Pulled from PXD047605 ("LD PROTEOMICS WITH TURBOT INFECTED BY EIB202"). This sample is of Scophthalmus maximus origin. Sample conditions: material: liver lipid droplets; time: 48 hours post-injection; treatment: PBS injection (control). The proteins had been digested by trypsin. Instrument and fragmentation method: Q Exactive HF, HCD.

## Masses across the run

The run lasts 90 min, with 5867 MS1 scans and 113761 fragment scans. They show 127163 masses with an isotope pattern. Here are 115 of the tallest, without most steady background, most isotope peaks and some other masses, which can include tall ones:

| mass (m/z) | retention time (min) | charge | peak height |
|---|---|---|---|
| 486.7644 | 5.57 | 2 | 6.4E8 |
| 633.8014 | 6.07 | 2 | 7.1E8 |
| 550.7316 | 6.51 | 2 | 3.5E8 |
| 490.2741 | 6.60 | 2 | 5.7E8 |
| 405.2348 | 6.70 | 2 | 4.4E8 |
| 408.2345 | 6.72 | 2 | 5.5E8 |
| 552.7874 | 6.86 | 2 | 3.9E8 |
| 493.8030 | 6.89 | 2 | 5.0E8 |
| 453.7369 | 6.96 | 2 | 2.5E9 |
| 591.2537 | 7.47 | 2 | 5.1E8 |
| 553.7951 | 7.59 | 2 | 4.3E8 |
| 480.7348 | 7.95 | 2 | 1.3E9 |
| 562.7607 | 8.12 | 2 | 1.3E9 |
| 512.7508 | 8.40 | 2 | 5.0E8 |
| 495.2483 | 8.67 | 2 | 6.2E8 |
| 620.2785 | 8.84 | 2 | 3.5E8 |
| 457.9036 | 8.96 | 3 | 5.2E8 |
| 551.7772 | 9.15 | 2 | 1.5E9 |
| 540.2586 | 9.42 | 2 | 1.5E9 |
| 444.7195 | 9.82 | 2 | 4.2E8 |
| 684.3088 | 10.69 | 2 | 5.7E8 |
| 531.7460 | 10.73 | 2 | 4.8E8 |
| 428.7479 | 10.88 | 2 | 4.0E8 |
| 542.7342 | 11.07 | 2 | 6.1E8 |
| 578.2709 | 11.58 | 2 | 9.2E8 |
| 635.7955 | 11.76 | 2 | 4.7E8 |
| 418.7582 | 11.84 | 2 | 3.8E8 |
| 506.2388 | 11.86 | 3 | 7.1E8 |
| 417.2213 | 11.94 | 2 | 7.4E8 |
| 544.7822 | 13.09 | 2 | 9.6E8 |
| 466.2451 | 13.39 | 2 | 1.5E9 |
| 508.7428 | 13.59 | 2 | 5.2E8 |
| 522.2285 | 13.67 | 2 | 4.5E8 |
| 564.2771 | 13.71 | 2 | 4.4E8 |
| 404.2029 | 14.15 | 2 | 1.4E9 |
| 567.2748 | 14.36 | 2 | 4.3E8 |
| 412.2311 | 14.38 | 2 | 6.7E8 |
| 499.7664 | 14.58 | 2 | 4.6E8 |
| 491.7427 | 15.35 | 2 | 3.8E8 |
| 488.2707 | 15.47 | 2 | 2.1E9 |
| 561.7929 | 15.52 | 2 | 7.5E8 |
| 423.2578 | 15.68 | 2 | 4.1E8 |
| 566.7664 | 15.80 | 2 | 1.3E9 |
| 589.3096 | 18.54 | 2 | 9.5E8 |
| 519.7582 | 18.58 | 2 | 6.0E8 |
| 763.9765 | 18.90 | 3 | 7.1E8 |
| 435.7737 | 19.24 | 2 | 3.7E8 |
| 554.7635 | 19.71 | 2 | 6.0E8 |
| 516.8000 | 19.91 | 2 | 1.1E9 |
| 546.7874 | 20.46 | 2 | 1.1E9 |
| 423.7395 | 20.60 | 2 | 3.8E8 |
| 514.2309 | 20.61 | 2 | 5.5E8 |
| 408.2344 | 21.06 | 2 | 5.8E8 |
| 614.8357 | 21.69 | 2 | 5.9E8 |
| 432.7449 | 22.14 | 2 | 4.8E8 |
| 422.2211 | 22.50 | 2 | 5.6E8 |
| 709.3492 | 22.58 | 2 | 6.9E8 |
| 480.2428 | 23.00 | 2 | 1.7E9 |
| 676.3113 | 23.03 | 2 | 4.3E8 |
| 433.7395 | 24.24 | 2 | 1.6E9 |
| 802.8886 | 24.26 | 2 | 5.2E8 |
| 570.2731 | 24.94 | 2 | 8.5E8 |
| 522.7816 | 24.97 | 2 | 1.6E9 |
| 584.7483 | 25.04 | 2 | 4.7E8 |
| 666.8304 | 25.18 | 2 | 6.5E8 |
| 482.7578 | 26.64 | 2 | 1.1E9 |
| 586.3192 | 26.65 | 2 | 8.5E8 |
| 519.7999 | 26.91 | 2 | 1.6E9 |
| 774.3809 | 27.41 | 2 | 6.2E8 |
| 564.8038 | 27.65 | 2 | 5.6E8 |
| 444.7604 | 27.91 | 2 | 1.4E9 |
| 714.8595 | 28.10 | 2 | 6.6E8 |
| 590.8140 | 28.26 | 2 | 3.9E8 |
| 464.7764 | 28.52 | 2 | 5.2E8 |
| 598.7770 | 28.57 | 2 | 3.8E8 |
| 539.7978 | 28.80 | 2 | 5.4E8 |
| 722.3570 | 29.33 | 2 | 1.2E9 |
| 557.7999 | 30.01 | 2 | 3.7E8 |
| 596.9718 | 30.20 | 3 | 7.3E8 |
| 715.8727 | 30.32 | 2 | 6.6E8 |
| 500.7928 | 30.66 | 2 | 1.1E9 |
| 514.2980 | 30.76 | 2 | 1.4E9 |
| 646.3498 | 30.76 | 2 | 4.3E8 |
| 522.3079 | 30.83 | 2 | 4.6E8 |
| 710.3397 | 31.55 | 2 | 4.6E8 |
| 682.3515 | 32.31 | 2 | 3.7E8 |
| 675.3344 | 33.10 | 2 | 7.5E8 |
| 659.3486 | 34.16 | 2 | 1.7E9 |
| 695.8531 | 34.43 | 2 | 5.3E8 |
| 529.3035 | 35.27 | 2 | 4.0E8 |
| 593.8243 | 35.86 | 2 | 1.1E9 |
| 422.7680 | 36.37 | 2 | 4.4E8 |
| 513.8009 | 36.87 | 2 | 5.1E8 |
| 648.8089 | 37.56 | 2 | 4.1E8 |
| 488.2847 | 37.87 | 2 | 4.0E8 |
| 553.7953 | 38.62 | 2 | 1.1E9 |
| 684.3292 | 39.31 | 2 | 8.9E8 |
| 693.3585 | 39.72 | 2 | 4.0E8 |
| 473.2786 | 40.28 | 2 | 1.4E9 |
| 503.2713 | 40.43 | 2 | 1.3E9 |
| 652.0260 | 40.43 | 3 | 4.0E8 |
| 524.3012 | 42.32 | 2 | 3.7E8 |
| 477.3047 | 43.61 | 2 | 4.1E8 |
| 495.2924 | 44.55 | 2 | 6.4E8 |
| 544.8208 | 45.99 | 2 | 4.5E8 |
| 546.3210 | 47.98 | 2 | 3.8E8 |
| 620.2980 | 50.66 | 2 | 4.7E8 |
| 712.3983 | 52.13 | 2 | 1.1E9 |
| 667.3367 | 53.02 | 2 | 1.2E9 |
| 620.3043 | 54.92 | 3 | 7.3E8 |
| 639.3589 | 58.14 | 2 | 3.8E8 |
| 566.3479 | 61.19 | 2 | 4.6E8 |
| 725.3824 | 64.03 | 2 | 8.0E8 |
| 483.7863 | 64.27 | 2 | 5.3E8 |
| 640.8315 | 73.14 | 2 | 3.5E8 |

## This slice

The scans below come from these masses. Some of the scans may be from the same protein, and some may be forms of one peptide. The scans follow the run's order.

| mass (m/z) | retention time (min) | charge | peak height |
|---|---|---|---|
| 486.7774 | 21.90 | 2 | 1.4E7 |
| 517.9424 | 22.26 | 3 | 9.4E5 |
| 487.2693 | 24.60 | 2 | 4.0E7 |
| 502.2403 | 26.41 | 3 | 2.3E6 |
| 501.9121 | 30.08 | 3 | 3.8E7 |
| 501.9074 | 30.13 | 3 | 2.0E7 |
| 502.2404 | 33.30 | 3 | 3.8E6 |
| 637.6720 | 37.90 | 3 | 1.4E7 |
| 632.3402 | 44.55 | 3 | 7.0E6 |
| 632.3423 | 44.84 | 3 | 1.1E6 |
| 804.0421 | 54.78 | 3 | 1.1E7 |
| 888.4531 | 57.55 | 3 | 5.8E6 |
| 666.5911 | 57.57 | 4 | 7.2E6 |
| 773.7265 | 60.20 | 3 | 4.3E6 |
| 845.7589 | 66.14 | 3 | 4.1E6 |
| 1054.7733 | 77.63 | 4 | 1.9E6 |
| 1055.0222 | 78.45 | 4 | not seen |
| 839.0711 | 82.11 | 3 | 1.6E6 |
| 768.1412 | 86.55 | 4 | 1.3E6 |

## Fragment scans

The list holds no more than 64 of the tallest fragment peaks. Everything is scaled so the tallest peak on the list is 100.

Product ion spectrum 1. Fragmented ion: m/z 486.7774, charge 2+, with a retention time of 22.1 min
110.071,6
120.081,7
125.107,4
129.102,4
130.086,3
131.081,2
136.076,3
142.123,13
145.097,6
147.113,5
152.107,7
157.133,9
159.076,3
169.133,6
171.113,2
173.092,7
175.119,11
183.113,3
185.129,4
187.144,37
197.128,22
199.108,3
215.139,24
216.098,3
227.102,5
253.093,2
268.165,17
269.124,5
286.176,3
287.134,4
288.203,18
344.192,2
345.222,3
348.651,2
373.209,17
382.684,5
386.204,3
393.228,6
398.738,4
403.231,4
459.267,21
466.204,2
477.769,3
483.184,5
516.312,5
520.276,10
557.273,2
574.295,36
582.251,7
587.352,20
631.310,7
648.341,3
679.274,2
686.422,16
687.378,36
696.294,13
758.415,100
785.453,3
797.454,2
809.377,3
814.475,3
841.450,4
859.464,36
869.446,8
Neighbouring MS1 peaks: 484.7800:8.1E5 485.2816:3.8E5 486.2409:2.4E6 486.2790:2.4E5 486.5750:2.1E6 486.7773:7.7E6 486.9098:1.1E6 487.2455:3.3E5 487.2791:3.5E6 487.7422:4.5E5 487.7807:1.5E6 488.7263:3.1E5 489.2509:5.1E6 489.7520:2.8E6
Ion assignments:
ion	m/z
TA-CO internal	145.097
AL-CO internal	157.133
GL internal	171.113
TA internal	173.092
y1	175.119
AL internal	185.129
a2	187.144
b2-H2O	197.128
b2	215.139
b3-H2O	268.165
b3	286.176
y2	288.203
y6 2+	344.192
y3	345.222
y4	459.267
prec-H2O 2+	477.769
y5-NH3	557.273
y5	574.295
y6	687.378
y7	758.415
y8-H2O	841.450
y8	859.464
What it could be:
#1 LTALDNGLR (99%)
Protein: Mitochondrial-processing peptidase subunit beta (SMAX5B_014109, A0A2U9BH20)
Another precursor seems to contribute: ASQVAIDIR, charge 2, m/z 486.78; its peaks: b2 159.076, b3 287.134, b4 386.204, y3 403.231, y4 516.312, y5 587.352, y6 686.422, y7 814.475

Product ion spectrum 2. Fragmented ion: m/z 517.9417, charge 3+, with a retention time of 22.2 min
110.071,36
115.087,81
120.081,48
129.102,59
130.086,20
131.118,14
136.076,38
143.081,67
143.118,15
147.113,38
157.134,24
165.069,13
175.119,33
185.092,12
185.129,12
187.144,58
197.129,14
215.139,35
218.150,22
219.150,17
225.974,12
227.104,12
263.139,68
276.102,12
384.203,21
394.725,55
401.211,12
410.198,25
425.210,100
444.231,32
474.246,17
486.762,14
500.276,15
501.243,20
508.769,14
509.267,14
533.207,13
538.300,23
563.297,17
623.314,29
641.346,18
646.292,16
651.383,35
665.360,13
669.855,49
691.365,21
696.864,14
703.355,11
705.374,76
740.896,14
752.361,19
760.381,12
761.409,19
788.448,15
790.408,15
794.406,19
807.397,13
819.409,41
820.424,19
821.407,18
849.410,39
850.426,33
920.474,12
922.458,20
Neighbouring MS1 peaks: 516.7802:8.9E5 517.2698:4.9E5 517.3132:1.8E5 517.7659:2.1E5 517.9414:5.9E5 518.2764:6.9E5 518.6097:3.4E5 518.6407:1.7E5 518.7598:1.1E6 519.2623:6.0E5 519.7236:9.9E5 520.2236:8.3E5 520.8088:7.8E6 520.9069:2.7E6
Ion assignments:
ion	m/z
immonium H	110.071
a2	115.087
y1-H2O	129.102
y1-NH3	130.086
b2	143.081
y1	147.113
y2	218.150
y10 2+	563.297
y12 2+	641.346
y13 2+	669.855
y14-NH3 2+	696.864
b15 2+	703.355
y14 2+	705.374
y15 2+	740.896
What it could be:
#1 AAAGGVNHDELVSLAK (90%)
Protein: Mitochondrial-processing peptidase subunit beta (SMAX5B_014109, A0A2U9BH20)

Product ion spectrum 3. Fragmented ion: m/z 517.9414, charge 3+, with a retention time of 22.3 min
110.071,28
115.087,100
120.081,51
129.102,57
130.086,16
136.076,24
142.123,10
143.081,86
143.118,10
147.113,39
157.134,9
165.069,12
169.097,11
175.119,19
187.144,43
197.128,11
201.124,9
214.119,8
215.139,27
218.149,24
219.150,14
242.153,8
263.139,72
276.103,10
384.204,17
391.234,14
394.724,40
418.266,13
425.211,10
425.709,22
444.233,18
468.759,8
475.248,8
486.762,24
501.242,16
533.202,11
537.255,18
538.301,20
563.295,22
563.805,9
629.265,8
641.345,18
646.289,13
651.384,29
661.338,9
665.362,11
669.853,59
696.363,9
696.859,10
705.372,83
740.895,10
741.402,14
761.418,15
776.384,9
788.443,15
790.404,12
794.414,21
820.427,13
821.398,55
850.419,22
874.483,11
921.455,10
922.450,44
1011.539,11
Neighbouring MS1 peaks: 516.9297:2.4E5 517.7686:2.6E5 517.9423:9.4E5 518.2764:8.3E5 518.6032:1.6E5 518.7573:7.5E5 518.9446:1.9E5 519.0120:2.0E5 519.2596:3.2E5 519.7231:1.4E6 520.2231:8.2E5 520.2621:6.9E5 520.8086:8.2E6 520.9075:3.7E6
Same precursor as scan 2 and at about the same time. Recurring here: scan 2's b2, y1, y2, y10 2+, y12 2+, y13 2+, y14 2+ and y15 2+.
Ion assignments:
ion	m/z
immonium H	110.071
a2	115.087
y1-H2O	129.102
y1-NH3	130.086
b2	143.081
y1	147.113
y2-NH3	201.124
b3	214.119
y2	218.149
y4	418.266
y10 2+	563.295
y12 2+	641.345
y13-NH3 2+	661.338
y13 2+	669.853
y14-H2O 2+	696.363
y14-NH3 2+	696.859
y14 2+	705.372
y15 2+	740.895
y15 2+ 13C	741.402
y8	874.483
y9	1011.539
What it could be:
#1 AAAGGVNHDELVSLAK (99%)
Protein: Mitochondrial-processing peptidase subunit beta (SMAX5B_014109, A0A2U9BH20)

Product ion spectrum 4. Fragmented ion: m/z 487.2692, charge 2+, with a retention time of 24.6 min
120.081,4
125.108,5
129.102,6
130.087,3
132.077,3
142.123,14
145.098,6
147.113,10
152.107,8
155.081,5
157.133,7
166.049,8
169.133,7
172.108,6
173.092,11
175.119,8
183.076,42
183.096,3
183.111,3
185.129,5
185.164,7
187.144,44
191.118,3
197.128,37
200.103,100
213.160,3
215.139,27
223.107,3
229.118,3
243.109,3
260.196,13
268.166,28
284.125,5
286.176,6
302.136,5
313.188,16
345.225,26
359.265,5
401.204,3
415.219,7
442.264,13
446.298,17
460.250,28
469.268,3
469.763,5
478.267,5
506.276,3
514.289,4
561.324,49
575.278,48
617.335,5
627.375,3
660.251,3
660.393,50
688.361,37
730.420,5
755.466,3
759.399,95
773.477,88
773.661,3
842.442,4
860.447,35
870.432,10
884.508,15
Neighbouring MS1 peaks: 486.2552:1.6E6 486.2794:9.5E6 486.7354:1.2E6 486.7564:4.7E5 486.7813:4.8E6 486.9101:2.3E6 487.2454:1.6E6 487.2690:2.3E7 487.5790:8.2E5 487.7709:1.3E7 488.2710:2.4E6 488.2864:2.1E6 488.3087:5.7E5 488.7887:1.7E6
Relative to scan 1, the neutral mass is about 0.98 Da heavier. Recurring here: scan 1's b2, b3, y1 and y3. Shifted by that mass: that scan's y4 to 460.250, y5 to 575.278, y6 to 688.361, y7 to 759.399, y8 to 860.447.
Ion assignments:
ion	m/z
TA-CO internal	145.098
TA-H2O internal	155.081
AL-CO internal	157.133
TA internal	173.092
y1	175.119
AL internal	185.129
a2	187.144
b2-H2O	197.128
b2	215.139
LD internal	229.118
b3-H2O	268.166
b3	286.176
y3	345.225
TALD internal	401.204
y4	460.250
prec-H2O 2+	478.267
b5	514.289
y5	575.278
y6	688.361
y7	759.399
y8-H2O	842.442
y8	860.447
What it could be:
#1 LTALDN[Deamidated]GLR (99%)
Protein: Mitochondrial-processing peptidase subunit beta (SMAX5B_014109, A0A2U9BH20)

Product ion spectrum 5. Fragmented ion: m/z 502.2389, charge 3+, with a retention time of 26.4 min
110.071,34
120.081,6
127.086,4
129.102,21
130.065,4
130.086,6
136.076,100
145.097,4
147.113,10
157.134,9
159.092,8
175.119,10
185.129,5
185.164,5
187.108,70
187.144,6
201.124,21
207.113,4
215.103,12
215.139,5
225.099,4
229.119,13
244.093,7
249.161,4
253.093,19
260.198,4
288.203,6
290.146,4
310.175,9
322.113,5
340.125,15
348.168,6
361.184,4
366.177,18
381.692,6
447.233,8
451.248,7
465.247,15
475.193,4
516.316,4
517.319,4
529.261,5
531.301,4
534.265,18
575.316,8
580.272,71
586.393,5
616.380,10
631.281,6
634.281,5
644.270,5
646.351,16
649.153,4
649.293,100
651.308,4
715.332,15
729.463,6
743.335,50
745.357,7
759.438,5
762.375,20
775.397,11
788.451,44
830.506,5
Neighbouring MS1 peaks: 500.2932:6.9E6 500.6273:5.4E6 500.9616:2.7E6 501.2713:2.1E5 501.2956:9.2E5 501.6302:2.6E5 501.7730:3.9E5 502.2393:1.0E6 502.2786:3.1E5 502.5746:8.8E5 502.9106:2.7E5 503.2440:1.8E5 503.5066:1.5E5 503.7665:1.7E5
Ion assignments:
ion	m/z
immonium H	110.071
y1-H2O	129.102
y1-NH3	130.086
immonium Y	136.076
y1	147.113
VD-CO internal	187.108
DL-CO internal	201.124
VD internal	215.103
a2	225.099
DL internal	229.119
b2	253.093
y2	310.175
N[Deamidated]SH-H2O internal	322.113
N[Deamidated]SH internal	340.125
b3-H2O	348.168
b3	366.177
y6 2+	381.692
y3	447.233
b4	465.247
y4	534.265
b5	580.272
y5-H2O	631.281
y5	649.293
b6	743.335
y6-NH3	745.357
y6	762.375
What it could be:
#1 HDLVDYIN[Deamidated]SHYK (99%)
Protein: Mitochondrial-processing peptidase subunit beta (SMAX5B_014109, A0A2U9BH20)

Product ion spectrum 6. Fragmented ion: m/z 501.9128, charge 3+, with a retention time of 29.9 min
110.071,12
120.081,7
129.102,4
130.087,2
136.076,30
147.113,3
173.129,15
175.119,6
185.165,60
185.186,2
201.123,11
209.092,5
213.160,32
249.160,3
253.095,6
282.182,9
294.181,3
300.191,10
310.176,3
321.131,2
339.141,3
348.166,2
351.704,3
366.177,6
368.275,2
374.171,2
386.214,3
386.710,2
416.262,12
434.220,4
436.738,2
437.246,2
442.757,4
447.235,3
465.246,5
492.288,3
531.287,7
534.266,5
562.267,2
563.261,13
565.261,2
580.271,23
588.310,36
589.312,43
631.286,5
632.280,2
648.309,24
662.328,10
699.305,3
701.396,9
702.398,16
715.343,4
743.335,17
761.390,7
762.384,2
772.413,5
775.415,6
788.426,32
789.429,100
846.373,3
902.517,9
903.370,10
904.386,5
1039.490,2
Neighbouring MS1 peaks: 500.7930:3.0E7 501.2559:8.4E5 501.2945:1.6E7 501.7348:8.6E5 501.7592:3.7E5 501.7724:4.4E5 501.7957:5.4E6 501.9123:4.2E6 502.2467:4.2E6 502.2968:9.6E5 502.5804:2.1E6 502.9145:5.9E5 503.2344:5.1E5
Relative to scan 5, the neutral mass is about 0.98 Da lighter. The peaks in common include scan 5's b3, b4, b5, b6, y1, y2, y3 and y4. Shifted by that mass: that scan's y5 to 648.309, y6 to 761.390.
Ion assignments:
ion	m/z
immonium H	110.071
y1-H2O	129.102
y1-NH3	130.087
immonium Y	136.076
y1	147.113
b2	253.095
y2	310.176
NSH-H2O internal	321.131
NSH internal	339.141
b3-H2O	348.166
b3	366.177
y3	447.235
b4	465.246
y4	534.266
b5-H2O	562.267
b5	580.271
y5-NH3	631.286
y5	648.309
a6	715.343
b6	743.335
y6	761.390
y8	1039.490
What it could be:
#1 HDLVDYINSHYK (99%)
Protein: Mitochondrial-processing peptidase subunit beta (SMAX5B_014109, A0A2U9BH20)
Another precursor seems to contribute: VLSIGDGIAR, charge 2, m/z 500.79; its peaks: y1 175.119, b2 213.160, b3 300.191, y4 416.262, y5 531.287, y6 588.310, y7 701.396, y8 788.426

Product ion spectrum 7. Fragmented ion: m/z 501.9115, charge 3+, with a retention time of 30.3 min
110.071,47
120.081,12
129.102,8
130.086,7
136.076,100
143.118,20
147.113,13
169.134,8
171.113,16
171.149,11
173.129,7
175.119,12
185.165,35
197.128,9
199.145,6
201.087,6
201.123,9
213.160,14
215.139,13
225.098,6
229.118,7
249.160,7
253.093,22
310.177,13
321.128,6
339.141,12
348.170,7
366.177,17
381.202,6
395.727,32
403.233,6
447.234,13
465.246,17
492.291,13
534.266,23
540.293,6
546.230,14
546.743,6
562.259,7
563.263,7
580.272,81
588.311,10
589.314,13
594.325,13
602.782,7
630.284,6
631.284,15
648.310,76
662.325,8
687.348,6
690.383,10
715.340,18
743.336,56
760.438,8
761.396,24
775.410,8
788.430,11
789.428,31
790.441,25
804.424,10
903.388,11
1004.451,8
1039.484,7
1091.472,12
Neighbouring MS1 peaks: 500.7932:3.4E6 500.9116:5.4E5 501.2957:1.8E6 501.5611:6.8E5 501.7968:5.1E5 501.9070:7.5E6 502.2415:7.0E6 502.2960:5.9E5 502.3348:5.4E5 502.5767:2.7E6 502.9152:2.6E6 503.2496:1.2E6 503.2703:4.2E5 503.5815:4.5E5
The same precursor as scan 6 and at about the same time. Shared peaks include that scan's b6, y1, y2, y3, y4, y5, y6 and y8.
Ion assignments:
ion	m/z
immonium H	110.071
y1-H2O	129.102
y1-NH3	130.086
immonium Y	136.076
y1	147.113
LV-CO internal	185.165
DL-CO internal	201.123
LV internal	213.160
a2	225.098
DL internal	229.118
b2	253.093
y2	310.177
NSH-H2O internal	321.128
NSH internal	339.141
b3-H2O	348.170
b3	366.177
y6 2+	381.202
y3	447.234
b4	465.246
y4	534.266
b5-H2O	562.259
b5	580.272
y5-NH3	631.284
y5	648.310
a6	715.340
b6	743.336
y6	761.396
y8	1039.484
What it could be:
#1 HDLVDYINSHYK (99%)
Protein: Mitochondrial-processing peptidase subunit beta (SMAX5B_014109, A0A2U9BH20)

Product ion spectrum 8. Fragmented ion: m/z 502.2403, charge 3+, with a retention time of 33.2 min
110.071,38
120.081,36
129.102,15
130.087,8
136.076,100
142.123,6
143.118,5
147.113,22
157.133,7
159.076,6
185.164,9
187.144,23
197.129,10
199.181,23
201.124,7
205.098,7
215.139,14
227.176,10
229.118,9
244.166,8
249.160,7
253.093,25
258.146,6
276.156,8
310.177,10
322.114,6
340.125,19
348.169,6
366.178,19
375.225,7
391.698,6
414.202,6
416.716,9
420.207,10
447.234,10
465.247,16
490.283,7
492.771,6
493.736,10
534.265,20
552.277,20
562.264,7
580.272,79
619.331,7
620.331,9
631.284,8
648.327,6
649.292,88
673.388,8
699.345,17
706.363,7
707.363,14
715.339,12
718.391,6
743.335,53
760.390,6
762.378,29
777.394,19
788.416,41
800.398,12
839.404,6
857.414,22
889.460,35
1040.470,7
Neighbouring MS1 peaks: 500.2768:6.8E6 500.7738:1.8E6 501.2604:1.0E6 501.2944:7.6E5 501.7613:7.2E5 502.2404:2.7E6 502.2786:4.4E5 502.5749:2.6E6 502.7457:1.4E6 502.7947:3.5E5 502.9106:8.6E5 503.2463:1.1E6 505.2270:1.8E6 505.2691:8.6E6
Same precursor as scan 5, but 7 min later. The peaks in common include scan 5's b5, b6, y1, y2, y3, y4, y5 and y6.
Ion assignments:
ion	m/z
immonium H	110.071
y1-H2O	129.102
y1-NH3	130.087
immonium Y	136.076
y1	147.113
DL-CO internal	201.124
DL internal	229.118
b2	253.093
y2	310.177
N[Deamidated]SH-H2O internal	322.114
N[Deamidated]SH internal	340.125
b3-H2O	348.169
b3	366.178
y3	447.234
b4	465.247
y4	534.265
a5	552.277
b5-H2O	562.264
b5	580.272
y5-H2O	631.284
y5	649.292
a6	715.339
b6	743.335
y6	762.378
y8	1040.470
What it could be:
#1 HDLVDYIN[Deamidated]SHYK (99%)
Protein: Mitochondrial-processing peptidase subunit beta (SMAX5B_014109, A0A2U9BH20)

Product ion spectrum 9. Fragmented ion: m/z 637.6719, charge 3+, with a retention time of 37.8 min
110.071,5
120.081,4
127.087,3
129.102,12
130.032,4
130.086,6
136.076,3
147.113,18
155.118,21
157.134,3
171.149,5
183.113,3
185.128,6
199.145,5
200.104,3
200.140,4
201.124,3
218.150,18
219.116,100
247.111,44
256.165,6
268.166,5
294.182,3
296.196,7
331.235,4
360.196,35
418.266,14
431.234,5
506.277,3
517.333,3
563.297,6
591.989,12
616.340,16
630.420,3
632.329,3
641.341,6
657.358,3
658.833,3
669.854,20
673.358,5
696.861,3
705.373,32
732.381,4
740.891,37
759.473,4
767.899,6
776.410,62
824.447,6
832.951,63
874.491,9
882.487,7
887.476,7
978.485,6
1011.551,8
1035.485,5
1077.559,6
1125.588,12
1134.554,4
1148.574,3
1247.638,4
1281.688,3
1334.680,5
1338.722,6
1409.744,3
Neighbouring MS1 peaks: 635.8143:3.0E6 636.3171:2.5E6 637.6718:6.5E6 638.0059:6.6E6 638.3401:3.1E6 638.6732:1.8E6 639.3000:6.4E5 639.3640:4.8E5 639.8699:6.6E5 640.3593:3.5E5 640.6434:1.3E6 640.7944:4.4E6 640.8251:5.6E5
Against scan 2, the neutral mass is about 359.19 Da heavier. The peaks in common include that scan's y1, y2, y10 2+, y12 2+, y13 2+, y14 2+ and y15 2+.
Ion assignments:
ion	m/z
immonium H	110.071
y1-H2O	129.102
y1-NH3	130.086
y1	147.113
LA-CO internal	157.134
b2-CH4SO	183.113
LA internal	185.128
AAG internal	200.104
y2-H2O	200.140
y2-NH3	201.124
y2	218.150
a2	219.116
b2	247.111
LAA internal	256.165
b3-CH4SO	296.196
y3	331.235
b3	360.196
y4	418.266
b4	431.234
y9 2+	506.277
y5	517.333
y10 2+	563.297
prec-CH4SO 3+	616.340
y6	630.420
y12 2+	641.341
y13 2+	669.854
y14-NH3 2+	696.861
y14 2+	705.373
y15-NH3 2+	732.381
y15 2+	740.891
y16-NH3 2+	767.899
y16 2+	776.410
y17-NH3 2+	824.447
y17 2+	832.951
y8	874.491
y18 2+	882.487
y9	1011.551
y10	1125.588
y12	1281.688
y14	1409.744
What it could be:
#1 M[Oxidation]VLAAAGGVNHDELVSLAK (99%)
Protein: Mitochondrial-processing peptidase subunit beta (SMAX5B_014109, A0A2U9BH20)

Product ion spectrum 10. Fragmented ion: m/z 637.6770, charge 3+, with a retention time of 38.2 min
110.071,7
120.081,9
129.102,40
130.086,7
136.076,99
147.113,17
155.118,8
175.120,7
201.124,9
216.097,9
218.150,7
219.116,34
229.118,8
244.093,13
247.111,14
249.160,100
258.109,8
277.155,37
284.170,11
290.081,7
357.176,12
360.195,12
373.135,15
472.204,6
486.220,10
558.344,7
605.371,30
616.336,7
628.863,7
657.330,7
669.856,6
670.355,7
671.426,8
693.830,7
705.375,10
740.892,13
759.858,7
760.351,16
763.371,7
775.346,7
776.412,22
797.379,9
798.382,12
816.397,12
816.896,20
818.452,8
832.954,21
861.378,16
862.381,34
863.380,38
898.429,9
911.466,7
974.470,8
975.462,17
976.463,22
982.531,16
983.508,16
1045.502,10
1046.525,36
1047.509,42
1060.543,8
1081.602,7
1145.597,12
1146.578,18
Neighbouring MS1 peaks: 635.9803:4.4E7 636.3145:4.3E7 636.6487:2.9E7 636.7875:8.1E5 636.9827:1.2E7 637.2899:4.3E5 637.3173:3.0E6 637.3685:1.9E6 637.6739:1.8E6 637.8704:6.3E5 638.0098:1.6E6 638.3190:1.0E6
The same precursor as scan 9 and at about the same time. Shared peaks include scan 9's b3, y1, y2, y13 2+, y14 2+, y15 2+, y16 2+ and y17 2+.
Ion assignments:
ion	m/z
immonium H	110.071
y1-H2O	129.102
y1-NH3	130.086
y1	147.113
y2-NH3	201.124
y2	218.150
a2	219.116
b2	247.111
b3	360.195
prec-CH4SO 3+	616.336
y13 2+	669.856
y13 2+ 13C	670.355
y14 2+	705.375
y15 2+	740.892
y16 2+	776.412
y17 2+	832.954
What it could be:
#1 M[Oxidation]VLAAAGGVNHDELVSLAK (90%)
Protein: Mitochondrial-processing peptidase subunit beta (SMAX5B_014109, A0A2U9BH20)

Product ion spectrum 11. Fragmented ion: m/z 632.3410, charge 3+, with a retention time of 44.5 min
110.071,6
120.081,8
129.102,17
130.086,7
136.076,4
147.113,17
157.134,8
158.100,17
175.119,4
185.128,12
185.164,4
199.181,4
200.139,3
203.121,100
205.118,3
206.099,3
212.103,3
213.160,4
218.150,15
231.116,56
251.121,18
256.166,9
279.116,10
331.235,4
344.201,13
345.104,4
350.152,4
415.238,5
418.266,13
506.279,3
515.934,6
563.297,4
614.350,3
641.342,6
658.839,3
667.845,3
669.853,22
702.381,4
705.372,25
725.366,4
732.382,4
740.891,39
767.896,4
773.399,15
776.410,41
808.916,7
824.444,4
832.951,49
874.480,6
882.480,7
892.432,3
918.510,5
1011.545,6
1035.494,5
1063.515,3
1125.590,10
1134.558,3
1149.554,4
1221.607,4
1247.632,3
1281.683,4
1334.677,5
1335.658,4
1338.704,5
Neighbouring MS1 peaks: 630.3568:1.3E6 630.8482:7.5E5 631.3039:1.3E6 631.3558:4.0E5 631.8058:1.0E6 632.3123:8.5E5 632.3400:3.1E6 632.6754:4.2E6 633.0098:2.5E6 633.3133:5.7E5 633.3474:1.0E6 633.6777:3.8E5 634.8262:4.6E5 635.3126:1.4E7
Compared with scan 9, this peptide measures about 15.99 Da lighter. Shared peaks include scan 9's y12, y12 2+, y13 2+, y14 2+, y15 2+, y16 2+, y17 2+ and y18 2+. Shifted by that mass: scan 9's b2 to 231.116, b3 to 344.201, b4 to 415.238.
Ion assignments:
ion	m/z
immonium H	110.071
y1-H2O	129.102
y1-NH3	130.086
y1	147.113
LA-CO internal	157.134
LA internal	185.128
VL-CO internal	185.164
y2-H2O	200.139
a2	203.121
VL internal	213.160
y2	218.150
b2	231.116
LAA internal	256.166
y3	331.235
b3	344.201
b4	415.238
y4	418.266
y9 2+	506.279
y10 2+	563.297
y12 2+	641.342
y13 2+	669.853
y14 2+	705.372
y15-NH3 2+	732.382
y15 2+	740.891
y16-NH3 2+	767.896
y16 2+	776.410
y17-NH3 2+	824.444
y17 2+	832.951
y8	874.480
y18 2+	882.480
y9	1011.545
y10	1125.590
y12	1281.683
y13	1338.704
What it could be:
#1 MVLAAAGGVNHDELVSLAK (99%)
Protein: Mitochondrial-processing peptidase subunit beta (SMAX5B_014109, A0A2U9BH20)

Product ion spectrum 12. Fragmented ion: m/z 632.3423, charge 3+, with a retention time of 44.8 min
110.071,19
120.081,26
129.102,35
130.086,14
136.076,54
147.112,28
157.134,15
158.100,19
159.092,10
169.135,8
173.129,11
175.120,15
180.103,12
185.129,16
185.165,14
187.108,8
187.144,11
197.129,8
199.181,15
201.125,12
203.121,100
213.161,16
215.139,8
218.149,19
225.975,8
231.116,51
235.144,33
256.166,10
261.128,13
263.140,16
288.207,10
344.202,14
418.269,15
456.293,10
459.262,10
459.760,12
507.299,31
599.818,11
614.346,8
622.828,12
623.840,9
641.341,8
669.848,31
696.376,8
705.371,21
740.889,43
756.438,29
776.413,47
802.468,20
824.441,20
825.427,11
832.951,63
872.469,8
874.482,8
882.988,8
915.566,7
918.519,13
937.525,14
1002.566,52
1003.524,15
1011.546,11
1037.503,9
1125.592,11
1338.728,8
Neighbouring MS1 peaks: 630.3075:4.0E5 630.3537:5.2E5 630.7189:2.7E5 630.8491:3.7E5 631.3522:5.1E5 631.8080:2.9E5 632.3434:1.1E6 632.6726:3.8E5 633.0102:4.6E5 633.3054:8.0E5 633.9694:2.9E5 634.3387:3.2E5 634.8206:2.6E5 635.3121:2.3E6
Same precursor as scan 11 and at about the same time. The peaks in common include scan 11's y9, y10, y12 2+, y13 2+, y14 2+, y15 2+, y16 2+ and y17 2+.
Ion assignments:
ion	m/z
immonium H	110.071
y1-H2O	129.102
y1-NH3	130.086
y1	147.112
LA-CO internal	157.134
LA internal	185.129
VL-CO internal	185.165
VS internal	187.108
y2-NH3	201.125
a2	203.121
VL internal	213.161
y2	218.149
b2	231.116
LAA internal	256.166
b3	344.202
y4	418.269
y12 2+	641.341
y13 2+	669.848
y14-H2O 2+	696.376
y14 2+	705.371
y15 2+	740.889
y16 2+	776.413
y17-NH3 2+	824.441
y17 2+	832.951
y8	874.482
b11-H2O	1003.524
y9	1011.546
y10	1125.592
What it could be:
#1 MVLAAAGGVNHDELVSLAK (99%)
Protein: Mitochondrial-processing peptidase subunit beta (SMAX5B_014109, A0A2U9BH20)

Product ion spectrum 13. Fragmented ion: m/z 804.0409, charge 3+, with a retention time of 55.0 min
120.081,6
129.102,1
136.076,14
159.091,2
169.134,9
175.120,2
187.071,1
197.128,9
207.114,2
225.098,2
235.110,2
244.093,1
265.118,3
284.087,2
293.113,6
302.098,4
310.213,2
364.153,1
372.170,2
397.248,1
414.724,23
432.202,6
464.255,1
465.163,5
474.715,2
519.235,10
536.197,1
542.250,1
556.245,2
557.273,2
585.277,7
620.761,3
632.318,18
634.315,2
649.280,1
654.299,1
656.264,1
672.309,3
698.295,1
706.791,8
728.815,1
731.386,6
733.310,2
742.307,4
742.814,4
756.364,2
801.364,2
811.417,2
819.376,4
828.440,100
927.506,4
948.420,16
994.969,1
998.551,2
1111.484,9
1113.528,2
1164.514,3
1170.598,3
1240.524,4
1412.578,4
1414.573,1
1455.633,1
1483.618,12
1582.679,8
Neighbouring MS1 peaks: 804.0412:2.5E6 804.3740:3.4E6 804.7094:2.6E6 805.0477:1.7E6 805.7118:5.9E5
Ion assignments:
ion	m/z
immonium F	120.081
immonium Y	136.076
VP-CO internal	169.134
y1	175.120
EG internal	187.071
VP internal	197.128
SF-CO internal	207.114
b2	225.098
SF internal	235.110
GDA internal	244.093
EY-CO internal	265.118
EGD-H2O internal	284.087
EY internal	293.113
EGD internal	302.098
PVL internal	310.213
SFE internal	364.153
b3	372.170
y7 2+	414.724
y3	432.202
y8 2+	464.255
YEGD internal	465.163
b9 2+	474.715
y4	519.235
b10 2+	556.245
b6	585.277
b11 2+	620.761
y5	632.318
b12 2+	649.280
b7-H2O	654.299
b7	672.309
b13 2+	706.791
y6	731.386
b14-H2O 2+	733.310
b14 2+	742.307
b14 2+ 13C	742.814
b8-H2O	801.364
y7-NH3	811.417
b8	819.376
y7	828.440
y8	927.506
b9	948.420
y9	998.551
b10	1111.484
y11	1170.598
b11	1240.524
b13	1412.578
b14	1483.618
b15	1582.679
What it could be:
#1 SHFGGVSFEYEGDAVPVLSPC[Carbamidomethyl]R (99%)
Protein: Mitochondrial-processing peptidase subunit beta (SMAX5B_014109, A0A2U9BH20)

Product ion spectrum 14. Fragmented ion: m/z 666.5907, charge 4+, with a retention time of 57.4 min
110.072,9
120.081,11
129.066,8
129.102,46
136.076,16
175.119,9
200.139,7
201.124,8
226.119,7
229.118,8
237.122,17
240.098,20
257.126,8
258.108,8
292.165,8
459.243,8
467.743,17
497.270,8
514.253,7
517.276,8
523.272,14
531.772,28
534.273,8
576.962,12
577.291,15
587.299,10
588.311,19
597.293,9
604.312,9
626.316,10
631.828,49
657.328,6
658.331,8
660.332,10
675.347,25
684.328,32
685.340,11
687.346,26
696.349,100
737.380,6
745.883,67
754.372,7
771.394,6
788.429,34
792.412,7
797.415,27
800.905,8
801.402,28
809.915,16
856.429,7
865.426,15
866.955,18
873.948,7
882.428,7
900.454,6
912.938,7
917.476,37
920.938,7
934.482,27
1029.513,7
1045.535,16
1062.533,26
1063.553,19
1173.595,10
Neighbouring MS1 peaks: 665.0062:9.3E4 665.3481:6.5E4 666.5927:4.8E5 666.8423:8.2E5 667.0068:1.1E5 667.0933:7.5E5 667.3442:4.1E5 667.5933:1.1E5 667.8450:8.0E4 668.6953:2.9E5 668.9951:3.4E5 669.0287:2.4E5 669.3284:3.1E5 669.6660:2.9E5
Ion assignments:
ion	m/z
immonium H	110.072
GA internal	129.066
immonium Y	136.076
y1	175.119
SI internal	201.124
PQ internal	226.119
VE internal	229.118
EQ-H2O internal	240.098
QQ internal	257.126
EQ internal	258.108
b2	292.165
b8 2+	459.243
y8 2+	467.743
PQSAL internal	497.270
b4	517.276
b9 2+	523.272
y10 2+	531.772
b10 2+	587.299
y11 2+	588.311
y5	597.293
b5	604.312
PQSALE internal	626.316
y12 2+	631.828
b6-H2O	657.328
b6-NH3	658.331
b6	675.347
y6	684.328
y19 3+	687.346
y13 2+	696.349
y14-NH3 2+	737.380
y14 2+	745.883
b7-NH3	771.394
b7	788.429
b14-H2O 2+	792.412
y7	797.415
y15-H2O 2+	800.905
b14 2+	801.402
y15 2+	809.915
b16-H2O 2+	856.429
b16 2+	865.426
y16 2+	873.948
b8-NH3	900.454
b8	917.476
y8	934.482
b9	1045.535
y10	1062.533
b10	1173.595
What it could be:
#1 KYPQSALEQQVESIGAHLSAYTSR (99%)
Protein: Mitochondrial-processing peptidase subunit beta (SMAX5B_014109, A0A2U9BH20)

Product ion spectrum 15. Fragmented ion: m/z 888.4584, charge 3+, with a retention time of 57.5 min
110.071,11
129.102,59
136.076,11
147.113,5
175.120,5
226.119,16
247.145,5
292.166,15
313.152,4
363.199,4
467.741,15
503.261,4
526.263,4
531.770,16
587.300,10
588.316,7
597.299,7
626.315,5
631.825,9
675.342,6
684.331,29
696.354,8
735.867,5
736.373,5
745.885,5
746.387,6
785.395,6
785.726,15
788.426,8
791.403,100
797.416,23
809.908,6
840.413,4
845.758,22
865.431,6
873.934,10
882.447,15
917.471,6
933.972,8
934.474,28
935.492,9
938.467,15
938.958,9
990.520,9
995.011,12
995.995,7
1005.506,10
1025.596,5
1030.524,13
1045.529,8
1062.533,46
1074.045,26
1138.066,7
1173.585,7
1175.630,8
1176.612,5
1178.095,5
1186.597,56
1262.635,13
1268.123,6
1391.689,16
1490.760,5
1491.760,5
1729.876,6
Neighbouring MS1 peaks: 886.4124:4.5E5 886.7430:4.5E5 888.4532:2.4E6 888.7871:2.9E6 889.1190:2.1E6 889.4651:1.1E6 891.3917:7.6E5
The same neutral mass as scan 14, at another charge and at about the same time. The peaks in common include that scan's y10, y10 2+, y11 2+, y12 2+, y13 2+, y14 2+, y15 2+ and y16 2+.
Ion assignments:
ion	m/z
immonium H	110.071
immonium Y	136.076
y1	175.120
PQ internal	226.119
b2	292.166
PQS internal	313.152
y3	363.199
y8 2+	467.741
y9 2+	503.261
y4	526.263
y10 2+	531.770
b10 2+	587.300
y11 2+	588.316
y5	597.299
PQSALE internal	626.315
y12 2+	631.825
b6	675.342
y6	684.331
y13 2+	696.354
b13-H2O 2+	735.867
b13-H2O 2+ 13C	736.373
y14 2+	745.885
y14 2+ 13C	746.387
b7	788.426
y22 3+	791.403
y7	797.416
y15 2+	809.908
y23 3+	845.758
b16 2+	865.431
y16 2+	873.934
prec-H2O 3+	882.447
b8	917.471
b17 2+	933.972
y8	934.474
y17 2+	938.467
b18 2+	990.520
y18 2+	995.011
y9	1005.506
y19 2+	1030.524
b9	1045.529
y10	1062.533
y20 2+	1074.045
y21 2+	1138.066
b10	1173.585
y11	1175.630
y22-NH3 2+	1178.095
y22 2+	1186.597
y12	1262.635
y23 2+	1268.123
y13	1391.689
y14	1490.760
y14 13C	1491.760
b16	1729.876
What it could be:
#1 KYPQSALEQQVESIGAHLSAYTSR (90%)
Protein: Mitochondrial-processing peptidase subunit beta (SMAX5B_014109, A0A2U9BH20)

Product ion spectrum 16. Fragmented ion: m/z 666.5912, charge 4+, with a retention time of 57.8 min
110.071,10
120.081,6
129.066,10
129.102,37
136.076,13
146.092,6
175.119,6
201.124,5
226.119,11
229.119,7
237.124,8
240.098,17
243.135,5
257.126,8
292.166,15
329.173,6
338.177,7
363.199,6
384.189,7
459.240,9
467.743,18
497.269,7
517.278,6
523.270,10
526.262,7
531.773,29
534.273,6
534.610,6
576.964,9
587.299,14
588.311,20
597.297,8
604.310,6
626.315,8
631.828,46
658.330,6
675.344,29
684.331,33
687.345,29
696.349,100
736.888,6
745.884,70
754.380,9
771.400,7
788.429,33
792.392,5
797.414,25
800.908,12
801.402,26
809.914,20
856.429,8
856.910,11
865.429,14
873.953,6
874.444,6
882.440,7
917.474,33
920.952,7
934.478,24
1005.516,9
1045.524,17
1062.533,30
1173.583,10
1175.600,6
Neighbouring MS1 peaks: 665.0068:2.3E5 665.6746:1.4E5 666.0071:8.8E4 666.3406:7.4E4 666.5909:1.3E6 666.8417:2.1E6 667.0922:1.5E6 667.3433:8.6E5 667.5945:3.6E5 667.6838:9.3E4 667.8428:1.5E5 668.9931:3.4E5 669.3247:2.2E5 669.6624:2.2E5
Same precursor as scan 14 and at about the same time. The peaks in common include that scan's y10, y10 2+, y11 2+, y12 2+, y13 2+, y14 2+, y15 2+ and y19 3+.
Ion assignments:
ion	m/z
immonium H	110.071
GA internal	129.066
immonium Y	136.076
y1	175.119
SI internal	201.124
PQ internal	226.119
VE internal	229.119
LE internal	243.135
QQ internal	257.126
b2	292.166
b6-H2O 2+	329.173
b6 2+	338.177
y3	363.199
PQSA internal	384.189
b8 2+	459.240
y8 2+	467.743
PQSAL internal	497.269
b4	517.278
b9 2+	523.270
y4	526.262
y10 2+	531.773
b10 2+	587.299
y11 2+	588.311
y5	597.297
b5	604.310
PQSALE internal	626.315
y12 2+	631.828
b6	675.344
y6	684.331
y19 3+	687.345
y13 2+	696.349
y14 2+	745.884
b7-NH3	771.400
b7	788.429
y7	797.414
y15-H2O 2+	800.908
y15 2+	809.914
b16-H2O 2+	856.429
b8	917.474
y8	934.478
y9	1005.516
b9	1045.524
y10	1062.533
b10	1173.583
What it could be:
#1 KYPQSALEQQVESIGAHLSAYTSR (99%)
Protein: Mitochondrial-processing peptidase subunit beta (SMAX5B_014109, A0A2U9BH20)

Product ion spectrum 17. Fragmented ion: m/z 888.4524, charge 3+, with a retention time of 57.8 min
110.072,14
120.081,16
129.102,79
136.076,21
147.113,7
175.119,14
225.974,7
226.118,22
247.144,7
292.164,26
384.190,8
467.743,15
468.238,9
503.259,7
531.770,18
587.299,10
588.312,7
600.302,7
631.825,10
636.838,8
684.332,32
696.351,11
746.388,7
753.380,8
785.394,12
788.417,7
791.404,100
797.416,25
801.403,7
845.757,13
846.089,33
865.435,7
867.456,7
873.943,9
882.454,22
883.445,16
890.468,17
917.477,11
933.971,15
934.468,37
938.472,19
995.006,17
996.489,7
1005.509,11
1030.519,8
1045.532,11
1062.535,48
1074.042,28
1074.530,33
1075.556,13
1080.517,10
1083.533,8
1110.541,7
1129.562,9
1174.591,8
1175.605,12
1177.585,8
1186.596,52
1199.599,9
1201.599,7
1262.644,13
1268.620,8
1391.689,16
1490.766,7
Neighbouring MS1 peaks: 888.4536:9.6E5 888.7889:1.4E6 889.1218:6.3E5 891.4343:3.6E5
The same neutral mass as scan 16, in a different charge state and at about the same time. The peaks in common include scan 16's y8, y8 2+, y9, y10, y10 2+, y11 2+, y12 2+ and y13 2+.
Ion assignments:
ion	m/z
immonium H	110.072
immonium Y	136.076
y1	175.119
PQ internal	226.118
b2	292.164
PQSA internal	384.190
y8 2+	467.743
y9 2+	503.259
y10 2+	531.770
b10 2+	587.299
y11 2+	588.312
y12 2+	631.825
b11 2+	636.838
y6	684.332
y13 2+	696.351
y22 3+	791.404
y7	797.416
b14 2+	801.403
y23 3+	845.757
y23 3+ 13C	846.089
b16 2+	865.435
y16 2+	873.943
prec-H2O 3+	882.454
b8	917.477
b17 2+	933.971
y8	934.468
y17 2+	938.472
y18 2+	995.006
y9	1005.509
y19 2+	1030.519
b9	1045.532
y10	1062.535
y20 2+	1074.042
y21-NH3 2+	1129.562
y11	1175.605
y22-H2O 2+	1177.585
y22 2+	1186.596
b22 2+	1201.599
y12	1262.644
y13	1391.689
y14	1490.766
What it could be:
#1 KYPQSALEQQVESIGAHLSAYTSR (99%)
Protein: Mitochondrial-processing peptidase subunit beta (SMAX5B_014109, A0A2U9BH20)

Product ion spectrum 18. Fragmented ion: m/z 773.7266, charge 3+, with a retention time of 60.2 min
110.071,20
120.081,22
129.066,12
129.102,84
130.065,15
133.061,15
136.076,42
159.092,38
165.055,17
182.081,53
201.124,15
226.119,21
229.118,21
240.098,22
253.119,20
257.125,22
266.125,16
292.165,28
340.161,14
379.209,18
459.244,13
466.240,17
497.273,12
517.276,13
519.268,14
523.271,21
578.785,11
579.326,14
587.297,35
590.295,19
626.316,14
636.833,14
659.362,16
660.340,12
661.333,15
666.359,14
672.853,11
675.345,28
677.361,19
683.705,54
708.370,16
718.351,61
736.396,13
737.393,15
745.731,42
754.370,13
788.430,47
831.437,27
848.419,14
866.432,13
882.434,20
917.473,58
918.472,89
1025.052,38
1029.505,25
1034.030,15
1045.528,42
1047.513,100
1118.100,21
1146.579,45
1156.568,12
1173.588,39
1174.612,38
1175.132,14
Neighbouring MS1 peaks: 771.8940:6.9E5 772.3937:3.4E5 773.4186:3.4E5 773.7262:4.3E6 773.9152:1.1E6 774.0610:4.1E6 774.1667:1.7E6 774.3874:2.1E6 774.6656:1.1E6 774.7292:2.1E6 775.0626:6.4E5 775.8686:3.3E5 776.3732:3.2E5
Relative to scan 14, this peptide measures about 344.18 Da lighter. Shared peaks include that scan's b6, b7, b8, b8 2+, b9, b9 2+, b10 and b10 2+. Shifted by that mass: scan 14's y5 to 253.119 (y2 here), y8 to 590.295 (y5 here), y10 to 718.351 (y7 here).
Ion assignments:
ion	m/z
immonium H	110.071
GA internal	129.066
immonium Y	136.076
y1	182.081
SI internal	201.124
PQ internal	226.119
VE internal	229.118
y2	253.119
QQ internal	257.125
GAH internal	266.125
b2	292.165
IGAH internal	379.209
b8 2+	459.244
PQSAL internal	497.273
b4	517.276
b9 2+	523.271
b10-NH3 2+	578.785
b10 2+	587.297
y5	590.295
PQSALE internal	626.316
b11 2+	636.833
y6	661.333
b6	675.345
y7	718.351
b7	788.430
y8	831.437
b8	917.473
y9	918.472
y10-H2O	1029.505
b19 2+	1034.030
b9	1045.528
y10	1047.513
y11	1146.579
b10-NH3	1156.568
b10	1173.588
What it could be:
#1 KYPQSALEQQVESIGAHLSAY (99%)
Protein: Mitochondrial-processing peptidase subunit beta (SMAX5B_014109, A0A2U9BH20)

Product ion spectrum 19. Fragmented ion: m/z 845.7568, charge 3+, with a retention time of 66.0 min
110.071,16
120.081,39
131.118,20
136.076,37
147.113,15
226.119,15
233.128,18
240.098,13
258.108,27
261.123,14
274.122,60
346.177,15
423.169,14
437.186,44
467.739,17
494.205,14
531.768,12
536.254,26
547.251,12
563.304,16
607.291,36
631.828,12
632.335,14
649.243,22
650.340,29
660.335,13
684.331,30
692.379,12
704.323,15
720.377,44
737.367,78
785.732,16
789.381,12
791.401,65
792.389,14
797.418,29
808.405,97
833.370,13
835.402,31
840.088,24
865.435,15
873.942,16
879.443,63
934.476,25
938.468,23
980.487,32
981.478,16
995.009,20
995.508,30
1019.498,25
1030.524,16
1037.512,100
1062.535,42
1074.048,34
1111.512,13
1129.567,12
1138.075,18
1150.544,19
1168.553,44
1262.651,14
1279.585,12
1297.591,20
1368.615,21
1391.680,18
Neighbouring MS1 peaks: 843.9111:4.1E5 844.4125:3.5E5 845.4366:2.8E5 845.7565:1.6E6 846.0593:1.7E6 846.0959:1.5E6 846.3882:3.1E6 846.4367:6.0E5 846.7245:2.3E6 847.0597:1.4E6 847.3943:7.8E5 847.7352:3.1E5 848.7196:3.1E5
Against scan 14, this peptide measures about 128.09 Da lighter. The peaks in common include that scan's y6, y7, y8, y8 2+, y10, y10 2+, y12 2+ and y16 2+. Shifted by that mass: scan 14's b6 to 547.251 (b5 here), b7 to 660.335 (b6 here), b8 to 789.381 (b7 here).
Ion assignments:
ion	m/z
immonium H	110.071
immonium Y	136.076
a2	233.128
b2	261.123
y3-NH3	346.177
y8 2+	467.739
y10 2+	531.768
b5	547.251
y12 2+	631.828
y12 2+ 13C	632.335
b6	660.335
y6	684.331
y14-NH3 2+	737.367
b7	789.381
y22 3+	791.401
y7	797.418
prec-NH3 3+	840.088
y16-NH3 2+	865.435
y16 2+	873.942
y8	934.476
y17 2+	938.468
y18 2+	995.009
y18 2+ 13C	995.508
y19 2+	1030.524
y10	1062.535
y20 2+	1074.048
y21-NH3 2+	1129.567
y21 2+	1138.075
y12	1262.651
y13	1391.680
What it could be:
#1 YPQSALEQQVESIGAHLSAYTSR (99%)
Protein: Mitochondrial-processing peptidase subunit beta (SMAX5B_014109, A0A2U9BH20)
Another precursor seems to contribute: LC[Carbamidomethyl]YVALDFEQEMGTAASSSSLEK, charge 3, m/z 846.06; its peaks: y1 147.113, b2 274.122, b3 437.186, b4 536.254, y5 563.304, b5 607.291, y6 650.340, b6 720.377, y8 808.405, b7 835.402, y9 879.443, y10 980.487, y11 1037.512, b9 1111.512, y12 1168.553, y13 1297.591, b11 1368.615

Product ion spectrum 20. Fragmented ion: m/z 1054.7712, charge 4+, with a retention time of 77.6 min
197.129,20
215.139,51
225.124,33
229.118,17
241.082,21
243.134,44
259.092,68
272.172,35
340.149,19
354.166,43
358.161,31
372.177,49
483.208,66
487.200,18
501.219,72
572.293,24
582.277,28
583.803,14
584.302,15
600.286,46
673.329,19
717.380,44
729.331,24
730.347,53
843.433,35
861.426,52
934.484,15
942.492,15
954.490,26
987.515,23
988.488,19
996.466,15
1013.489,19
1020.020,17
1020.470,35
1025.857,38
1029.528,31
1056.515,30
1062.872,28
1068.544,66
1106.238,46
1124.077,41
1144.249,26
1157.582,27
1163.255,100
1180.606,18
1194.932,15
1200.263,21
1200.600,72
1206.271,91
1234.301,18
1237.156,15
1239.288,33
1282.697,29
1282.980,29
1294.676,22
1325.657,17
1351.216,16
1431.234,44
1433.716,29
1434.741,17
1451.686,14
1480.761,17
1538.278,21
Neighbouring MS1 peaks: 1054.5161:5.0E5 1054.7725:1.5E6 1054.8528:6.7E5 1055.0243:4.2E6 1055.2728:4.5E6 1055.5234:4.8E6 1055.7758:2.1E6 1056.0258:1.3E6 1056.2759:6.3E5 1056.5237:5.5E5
Ion assignments:
ion	m/z
a2	215.139
b2-H2O	225.124
EV internal	229.118
EE-H2O internal	241.082
b2	243.134
EE internal	259.092
EEV-H2O internal	340.149
b3-H2O	354.166
EEV internal	358.161
b3	372.177
b4-H2O	483.208
b4	501.219
a5	572.293
b5-H2O	582.277
y11 2+	583.803
y11 2+ 13C	584.302
b5	600.286
y6	673.329
y14 2+	717.380
b6	729.331
y7	730.347
y8	843.433
y9	942.492
y27 3+	954.490
y28 3+	987.515
b9-NH3	996.466
b9	1013.489
y20 2+	1020.020
y29 3+	1025.857
y10	1029.528
y30 3+	1068.544
y31 3+	1106.238
y22 2+	1124.077
y32 3+	1144.249
y33 3+	1163.255
y23 2+	1180.606
y34 3+	1206.271
y24 2+	1237.156
y35 3+	1239.288
y25 2+	1294.676
y26 2+	1351.216
y27 2+	1431.234
y28 2+	1480.761
y29 2+	1538.278
What it could be:
#1 ELEEVEGNLQDVC[Carbamidomethyl]LDLLHATAFQGTPLGHSVLGPSENAR (99%)
Protein: Mitochondrial-processing peptidase subunit beta (SMAX5B_014109, A0A2U9BH20)

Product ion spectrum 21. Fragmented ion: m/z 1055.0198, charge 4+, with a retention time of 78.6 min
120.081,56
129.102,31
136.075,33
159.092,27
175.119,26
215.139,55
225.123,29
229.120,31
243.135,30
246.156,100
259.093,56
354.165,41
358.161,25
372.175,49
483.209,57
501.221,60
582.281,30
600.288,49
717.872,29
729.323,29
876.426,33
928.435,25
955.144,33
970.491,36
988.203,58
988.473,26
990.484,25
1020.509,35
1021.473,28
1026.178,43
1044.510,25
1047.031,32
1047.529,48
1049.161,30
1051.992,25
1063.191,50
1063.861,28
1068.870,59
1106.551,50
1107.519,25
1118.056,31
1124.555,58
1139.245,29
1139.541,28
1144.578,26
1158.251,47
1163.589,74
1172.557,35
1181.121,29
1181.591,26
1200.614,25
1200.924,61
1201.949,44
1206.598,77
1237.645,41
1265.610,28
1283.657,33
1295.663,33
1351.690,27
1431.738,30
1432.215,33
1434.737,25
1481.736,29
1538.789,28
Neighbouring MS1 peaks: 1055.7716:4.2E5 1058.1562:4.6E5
Compared with scan 20, the neutral mass is about 0.99 Da heavier. Recurring here: scan 20's b2, b3, b4, b5 and b6. Moved by the same mass, divided by the ion's charge: scan 20's y14 2+ to 717.872, y20 2+ to 1020.509, y22 2+ to 1124.555, y23 2+ to 1181.121, y24 2+ to 1237.645.
Ion assignments:
ion	m/z
immonium F	120.081
y1	175.119
a2	215.139
b2-H2O	225.123
EV internal	229.120
b2	243.135
y2	246.156
EE internal	259.093
b3-H2O	354.165
EEV internal	358.161
b3	372.175
b4-H2O	483.209
b4	501.221
b5-H2O	582.281
b5	600.288
y14 2+	717.872
b6	729.323
y20 2+	1020.509
y29 3+	1026.178
y21-H2O 2+	1047.031
y21-NH3 2+	1047.529
b29 3+	1063.191
y30 3+	1068.870
y31 3+	1106.551
y22 2+	1124.555
y32 3+	1144.578
y33 3+	1163.589
y23 2+	1181.121
y34 3+	1206.598
y24 2+	1237.645
y26 2+	1351.690
y27 2+	1431.738
y14	1434.737
y29 2+	1538.789
What it could be:
#1 ELEEVEGNLQDVC[Carbamidomethyl]LDLLHATAFQGTPLGHSVLGPSEN[Deamidated]AR (95%)
Protein: Mitochondrial-processing peptidase subunit beta (SMAX5B_014109, A0A2U9BH20)

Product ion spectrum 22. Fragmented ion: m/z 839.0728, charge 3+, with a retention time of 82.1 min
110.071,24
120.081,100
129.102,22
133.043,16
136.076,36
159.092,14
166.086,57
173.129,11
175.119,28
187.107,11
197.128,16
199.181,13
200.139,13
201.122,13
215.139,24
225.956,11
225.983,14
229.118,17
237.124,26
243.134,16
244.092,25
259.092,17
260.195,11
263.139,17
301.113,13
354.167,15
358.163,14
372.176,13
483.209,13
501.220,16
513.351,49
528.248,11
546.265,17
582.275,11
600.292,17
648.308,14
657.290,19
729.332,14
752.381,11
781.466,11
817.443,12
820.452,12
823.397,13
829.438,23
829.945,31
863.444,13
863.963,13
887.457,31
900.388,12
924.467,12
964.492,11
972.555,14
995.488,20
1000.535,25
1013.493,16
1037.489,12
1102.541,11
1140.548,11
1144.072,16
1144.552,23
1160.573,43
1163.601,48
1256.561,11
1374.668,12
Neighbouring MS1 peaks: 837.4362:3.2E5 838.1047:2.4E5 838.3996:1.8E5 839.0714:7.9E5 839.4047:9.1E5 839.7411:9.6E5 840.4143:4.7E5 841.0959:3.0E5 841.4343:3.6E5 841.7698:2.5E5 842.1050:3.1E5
Against scan 20, the neutral mass is about 1700.86 Da lighter. Shared peaks include that scan's b2, b3, b4, b5, b6 and b9.
Ion assignments:
ion	m/z
immonium H	110.071
immonium F	120.081
immonium C(cam)	133.043
y1	166.086
EV-CO internal	201.122
a2	215.139
EV internal	229.118
y2	237.124
b2	243.134
QD internal	244.092
EE internal	259.092
EGN internal	301.113
b3-H2O	354.167
EEV internal	358.163
b3	372.176
b4-H2O	483.209
b4	501.220
y5-H2O	528.248
y5	546.265
b5-H2O	582.275
b5	600.292
b6	729.332
y8	887.457
b8	900.388
y9	1000.535
b9	1013.493
y10	1160.573
b11	1256.561
y12	1374.668
What it could be:
#1 ELEEVEGNLQDVC[Carbamidomethyl]LDLLHATAF (99%)
Protein: Mitochondrial-processing peptidase subunit beta (SMAX5B_014109, A0A2U9BH20)

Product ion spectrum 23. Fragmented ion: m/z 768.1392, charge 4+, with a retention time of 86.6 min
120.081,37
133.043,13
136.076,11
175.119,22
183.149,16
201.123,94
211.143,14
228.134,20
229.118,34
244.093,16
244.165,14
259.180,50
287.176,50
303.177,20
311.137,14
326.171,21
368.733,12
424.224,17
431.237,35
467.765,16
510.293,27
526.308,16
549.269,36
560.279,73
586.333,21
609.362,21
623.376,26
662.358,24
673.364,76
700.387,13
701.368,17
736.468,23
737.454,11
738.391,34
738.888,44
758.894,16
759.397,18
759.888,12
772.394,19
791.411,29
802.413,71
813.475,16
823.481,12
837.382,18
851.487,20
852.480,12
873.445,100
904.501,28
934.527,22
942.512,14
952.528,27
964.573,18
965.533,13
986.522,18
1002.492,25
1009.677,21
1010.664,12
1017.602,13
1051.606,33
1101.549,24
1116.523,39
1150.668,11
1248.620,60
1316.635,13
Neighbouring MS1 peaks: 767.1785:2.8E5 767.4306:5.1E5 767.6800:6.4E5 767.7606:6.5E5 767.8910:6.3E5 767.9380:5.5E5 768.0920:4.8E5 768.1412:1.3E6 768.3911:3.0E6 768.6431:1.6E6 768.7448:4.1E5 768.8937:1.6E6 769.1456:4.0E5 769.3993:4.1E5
Ion assignments:
ion	m/z
immonium C(cam)	133.043
y1	175.119
LP-CO internal	183.149
a2	201.123
LP internal	211.143
VQ internal	228.134
b2	229.118
NE internal	244.093
y2	303.177
b3	326.171
y3	431.237
b5	510.293
y4	560.279
b6	609.362
PIAVEL internal	623.376
y5	673.364
y6	802.413
y14-H2O 2+	837.382
b8	851.487
y7	873.445
b9	964.573
y8	1002.492
b10	1051.606
y9	1116.523
y11	1316.635
What it could be:
#1 DLPIAVELLSEVVQSC[Carbamidomethyl]SLNEAEIEQQR (99%)
Protein: Mitochondrial-processing peptidase subunit beta (SMAX5B_014109, A0A2U9BH20)

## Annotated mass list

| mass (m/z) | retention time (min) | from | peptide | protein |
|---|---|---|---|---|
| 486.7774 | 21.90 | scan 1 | LTALDNGLR | Mitochondrial-processing peptidase subunit beta (A0A2U9BH20) |
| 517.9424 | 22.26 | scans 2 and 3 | AAAGGVNHDELVSLAK | Mitochondrial-processing peptidase subunit beta (A0A2U9BH20) |
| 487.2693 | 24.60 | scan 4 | LTALDN[Deamidated]GLR | Mitochondrial-processing peptidase subunit beta (A0A2U9BH20) |
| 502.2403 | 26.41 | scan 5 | HDLVDYIN[Deamidated]SHYK | Mitochondrial-processing peptidase subunit beta (A0A2U9BH20) |
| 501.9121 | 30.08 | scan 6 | HDLVDYINSHYK | Mitochondrial-processing peptidase subunit beta (A0A2U9BH20) |
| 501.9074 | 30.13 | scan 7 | HDLVDYINSHYK | Mitochondrial-processing peptidase subunit beta (A0A2U9BH20) |
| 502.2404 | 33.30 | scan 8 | HDLVDYIN[Deamidated]SHYK | Mitochondrial-processing peptidase subunit beta (A0A2U9BH20) |
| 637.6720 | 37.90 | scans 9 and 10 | M[Oxidation]VLAAAGGVNHDELVSLAK | Mitochondrial-processing peptidase subunit beta (A0A2U9BH20) |
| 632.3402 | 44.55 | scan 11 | MVLAAAGGVNHDELVSLAK | Mitochondrial-processing peptidase subunit beta (A0A2U9BH20) |
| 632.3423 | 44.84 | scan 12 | MVLAAAGGVNHDELVSLAK | Mitochondrial-processing peptidase subunit beta (A0A2U9BH20) |
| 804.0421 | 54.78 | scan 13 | SHFGGVSFEYEGDAVPVLSPC[Carbamidomethyl]R | Mitochondrial-processing peptidase subunit beta (A0A2U9BH20) |
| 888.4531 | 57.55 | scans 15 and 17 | KYPQSALEQQVESIGAHLSAYTSR | Mitochondrial-processing peptidase subunit beta (A0A2U9BH20) |
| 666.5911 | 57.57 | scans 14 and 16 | KYPQSALEQQVESIGAHLSAYTSR | Mitochondrial-processing peptidase subunit beta (A0A2U9BH20) |
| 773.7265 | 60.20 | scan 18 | KYPQSALEQQVESIGAHLSAY | Mitochondrial-processing peptidase subunit beta (A0A2U9BH20) |
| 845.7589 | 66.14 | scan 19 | YPQSALEQQVESIGAHLSAYTSR | Mitochondrial-processing peptidase subunit beta (A0A2U9BH20) |
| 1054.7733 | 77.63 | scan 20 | ELEEVEGNLQDVC[Carbamidomethyl]LDLLHATAFQGTPLGHSVLGPSENAR | Mitochondrial-processing peptidase subunit beta (A0A2U9BH20) |
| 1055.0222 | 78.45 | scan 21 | ELEEVEGNLQDVC[Carbamidomethyl]LDLLHATAFQGTPLGHSVLGPSEN[Deamidated]AR | Mitochondrial-processing peptidase subunit beta (A0A2U9BH20) |
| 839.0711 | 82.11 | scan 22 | ELEEVEGNLQDVC[Carbamidomethyl]LDLLHATAF | Mitochondrial-processing peptidase subunit beta (A0A2U9BH20) |
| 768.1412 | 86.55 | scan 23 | DLPIAVELLSEVVQSC[Carbamidomethyl]SLNEAEIEQQR | Mitochondrial-processing peptidase subunit beta (A0A2U9BH20) |

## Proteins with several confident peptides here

- Scans 1, 2, 3, 4, 5, 6, 7, 8, 9, 10, 11, 12, 13, 14, 15, 16, 17, 18, 19, 20, 21, 22 and 23: 11 peptides of Mitochondrial-processing peptidase subunit beta (SMAX5B_014109, A0A2U9BH20). These scans cover residues 48-56, 101-124, 137-163, 169-207, 212-223 and 227-267 of its 478 residues.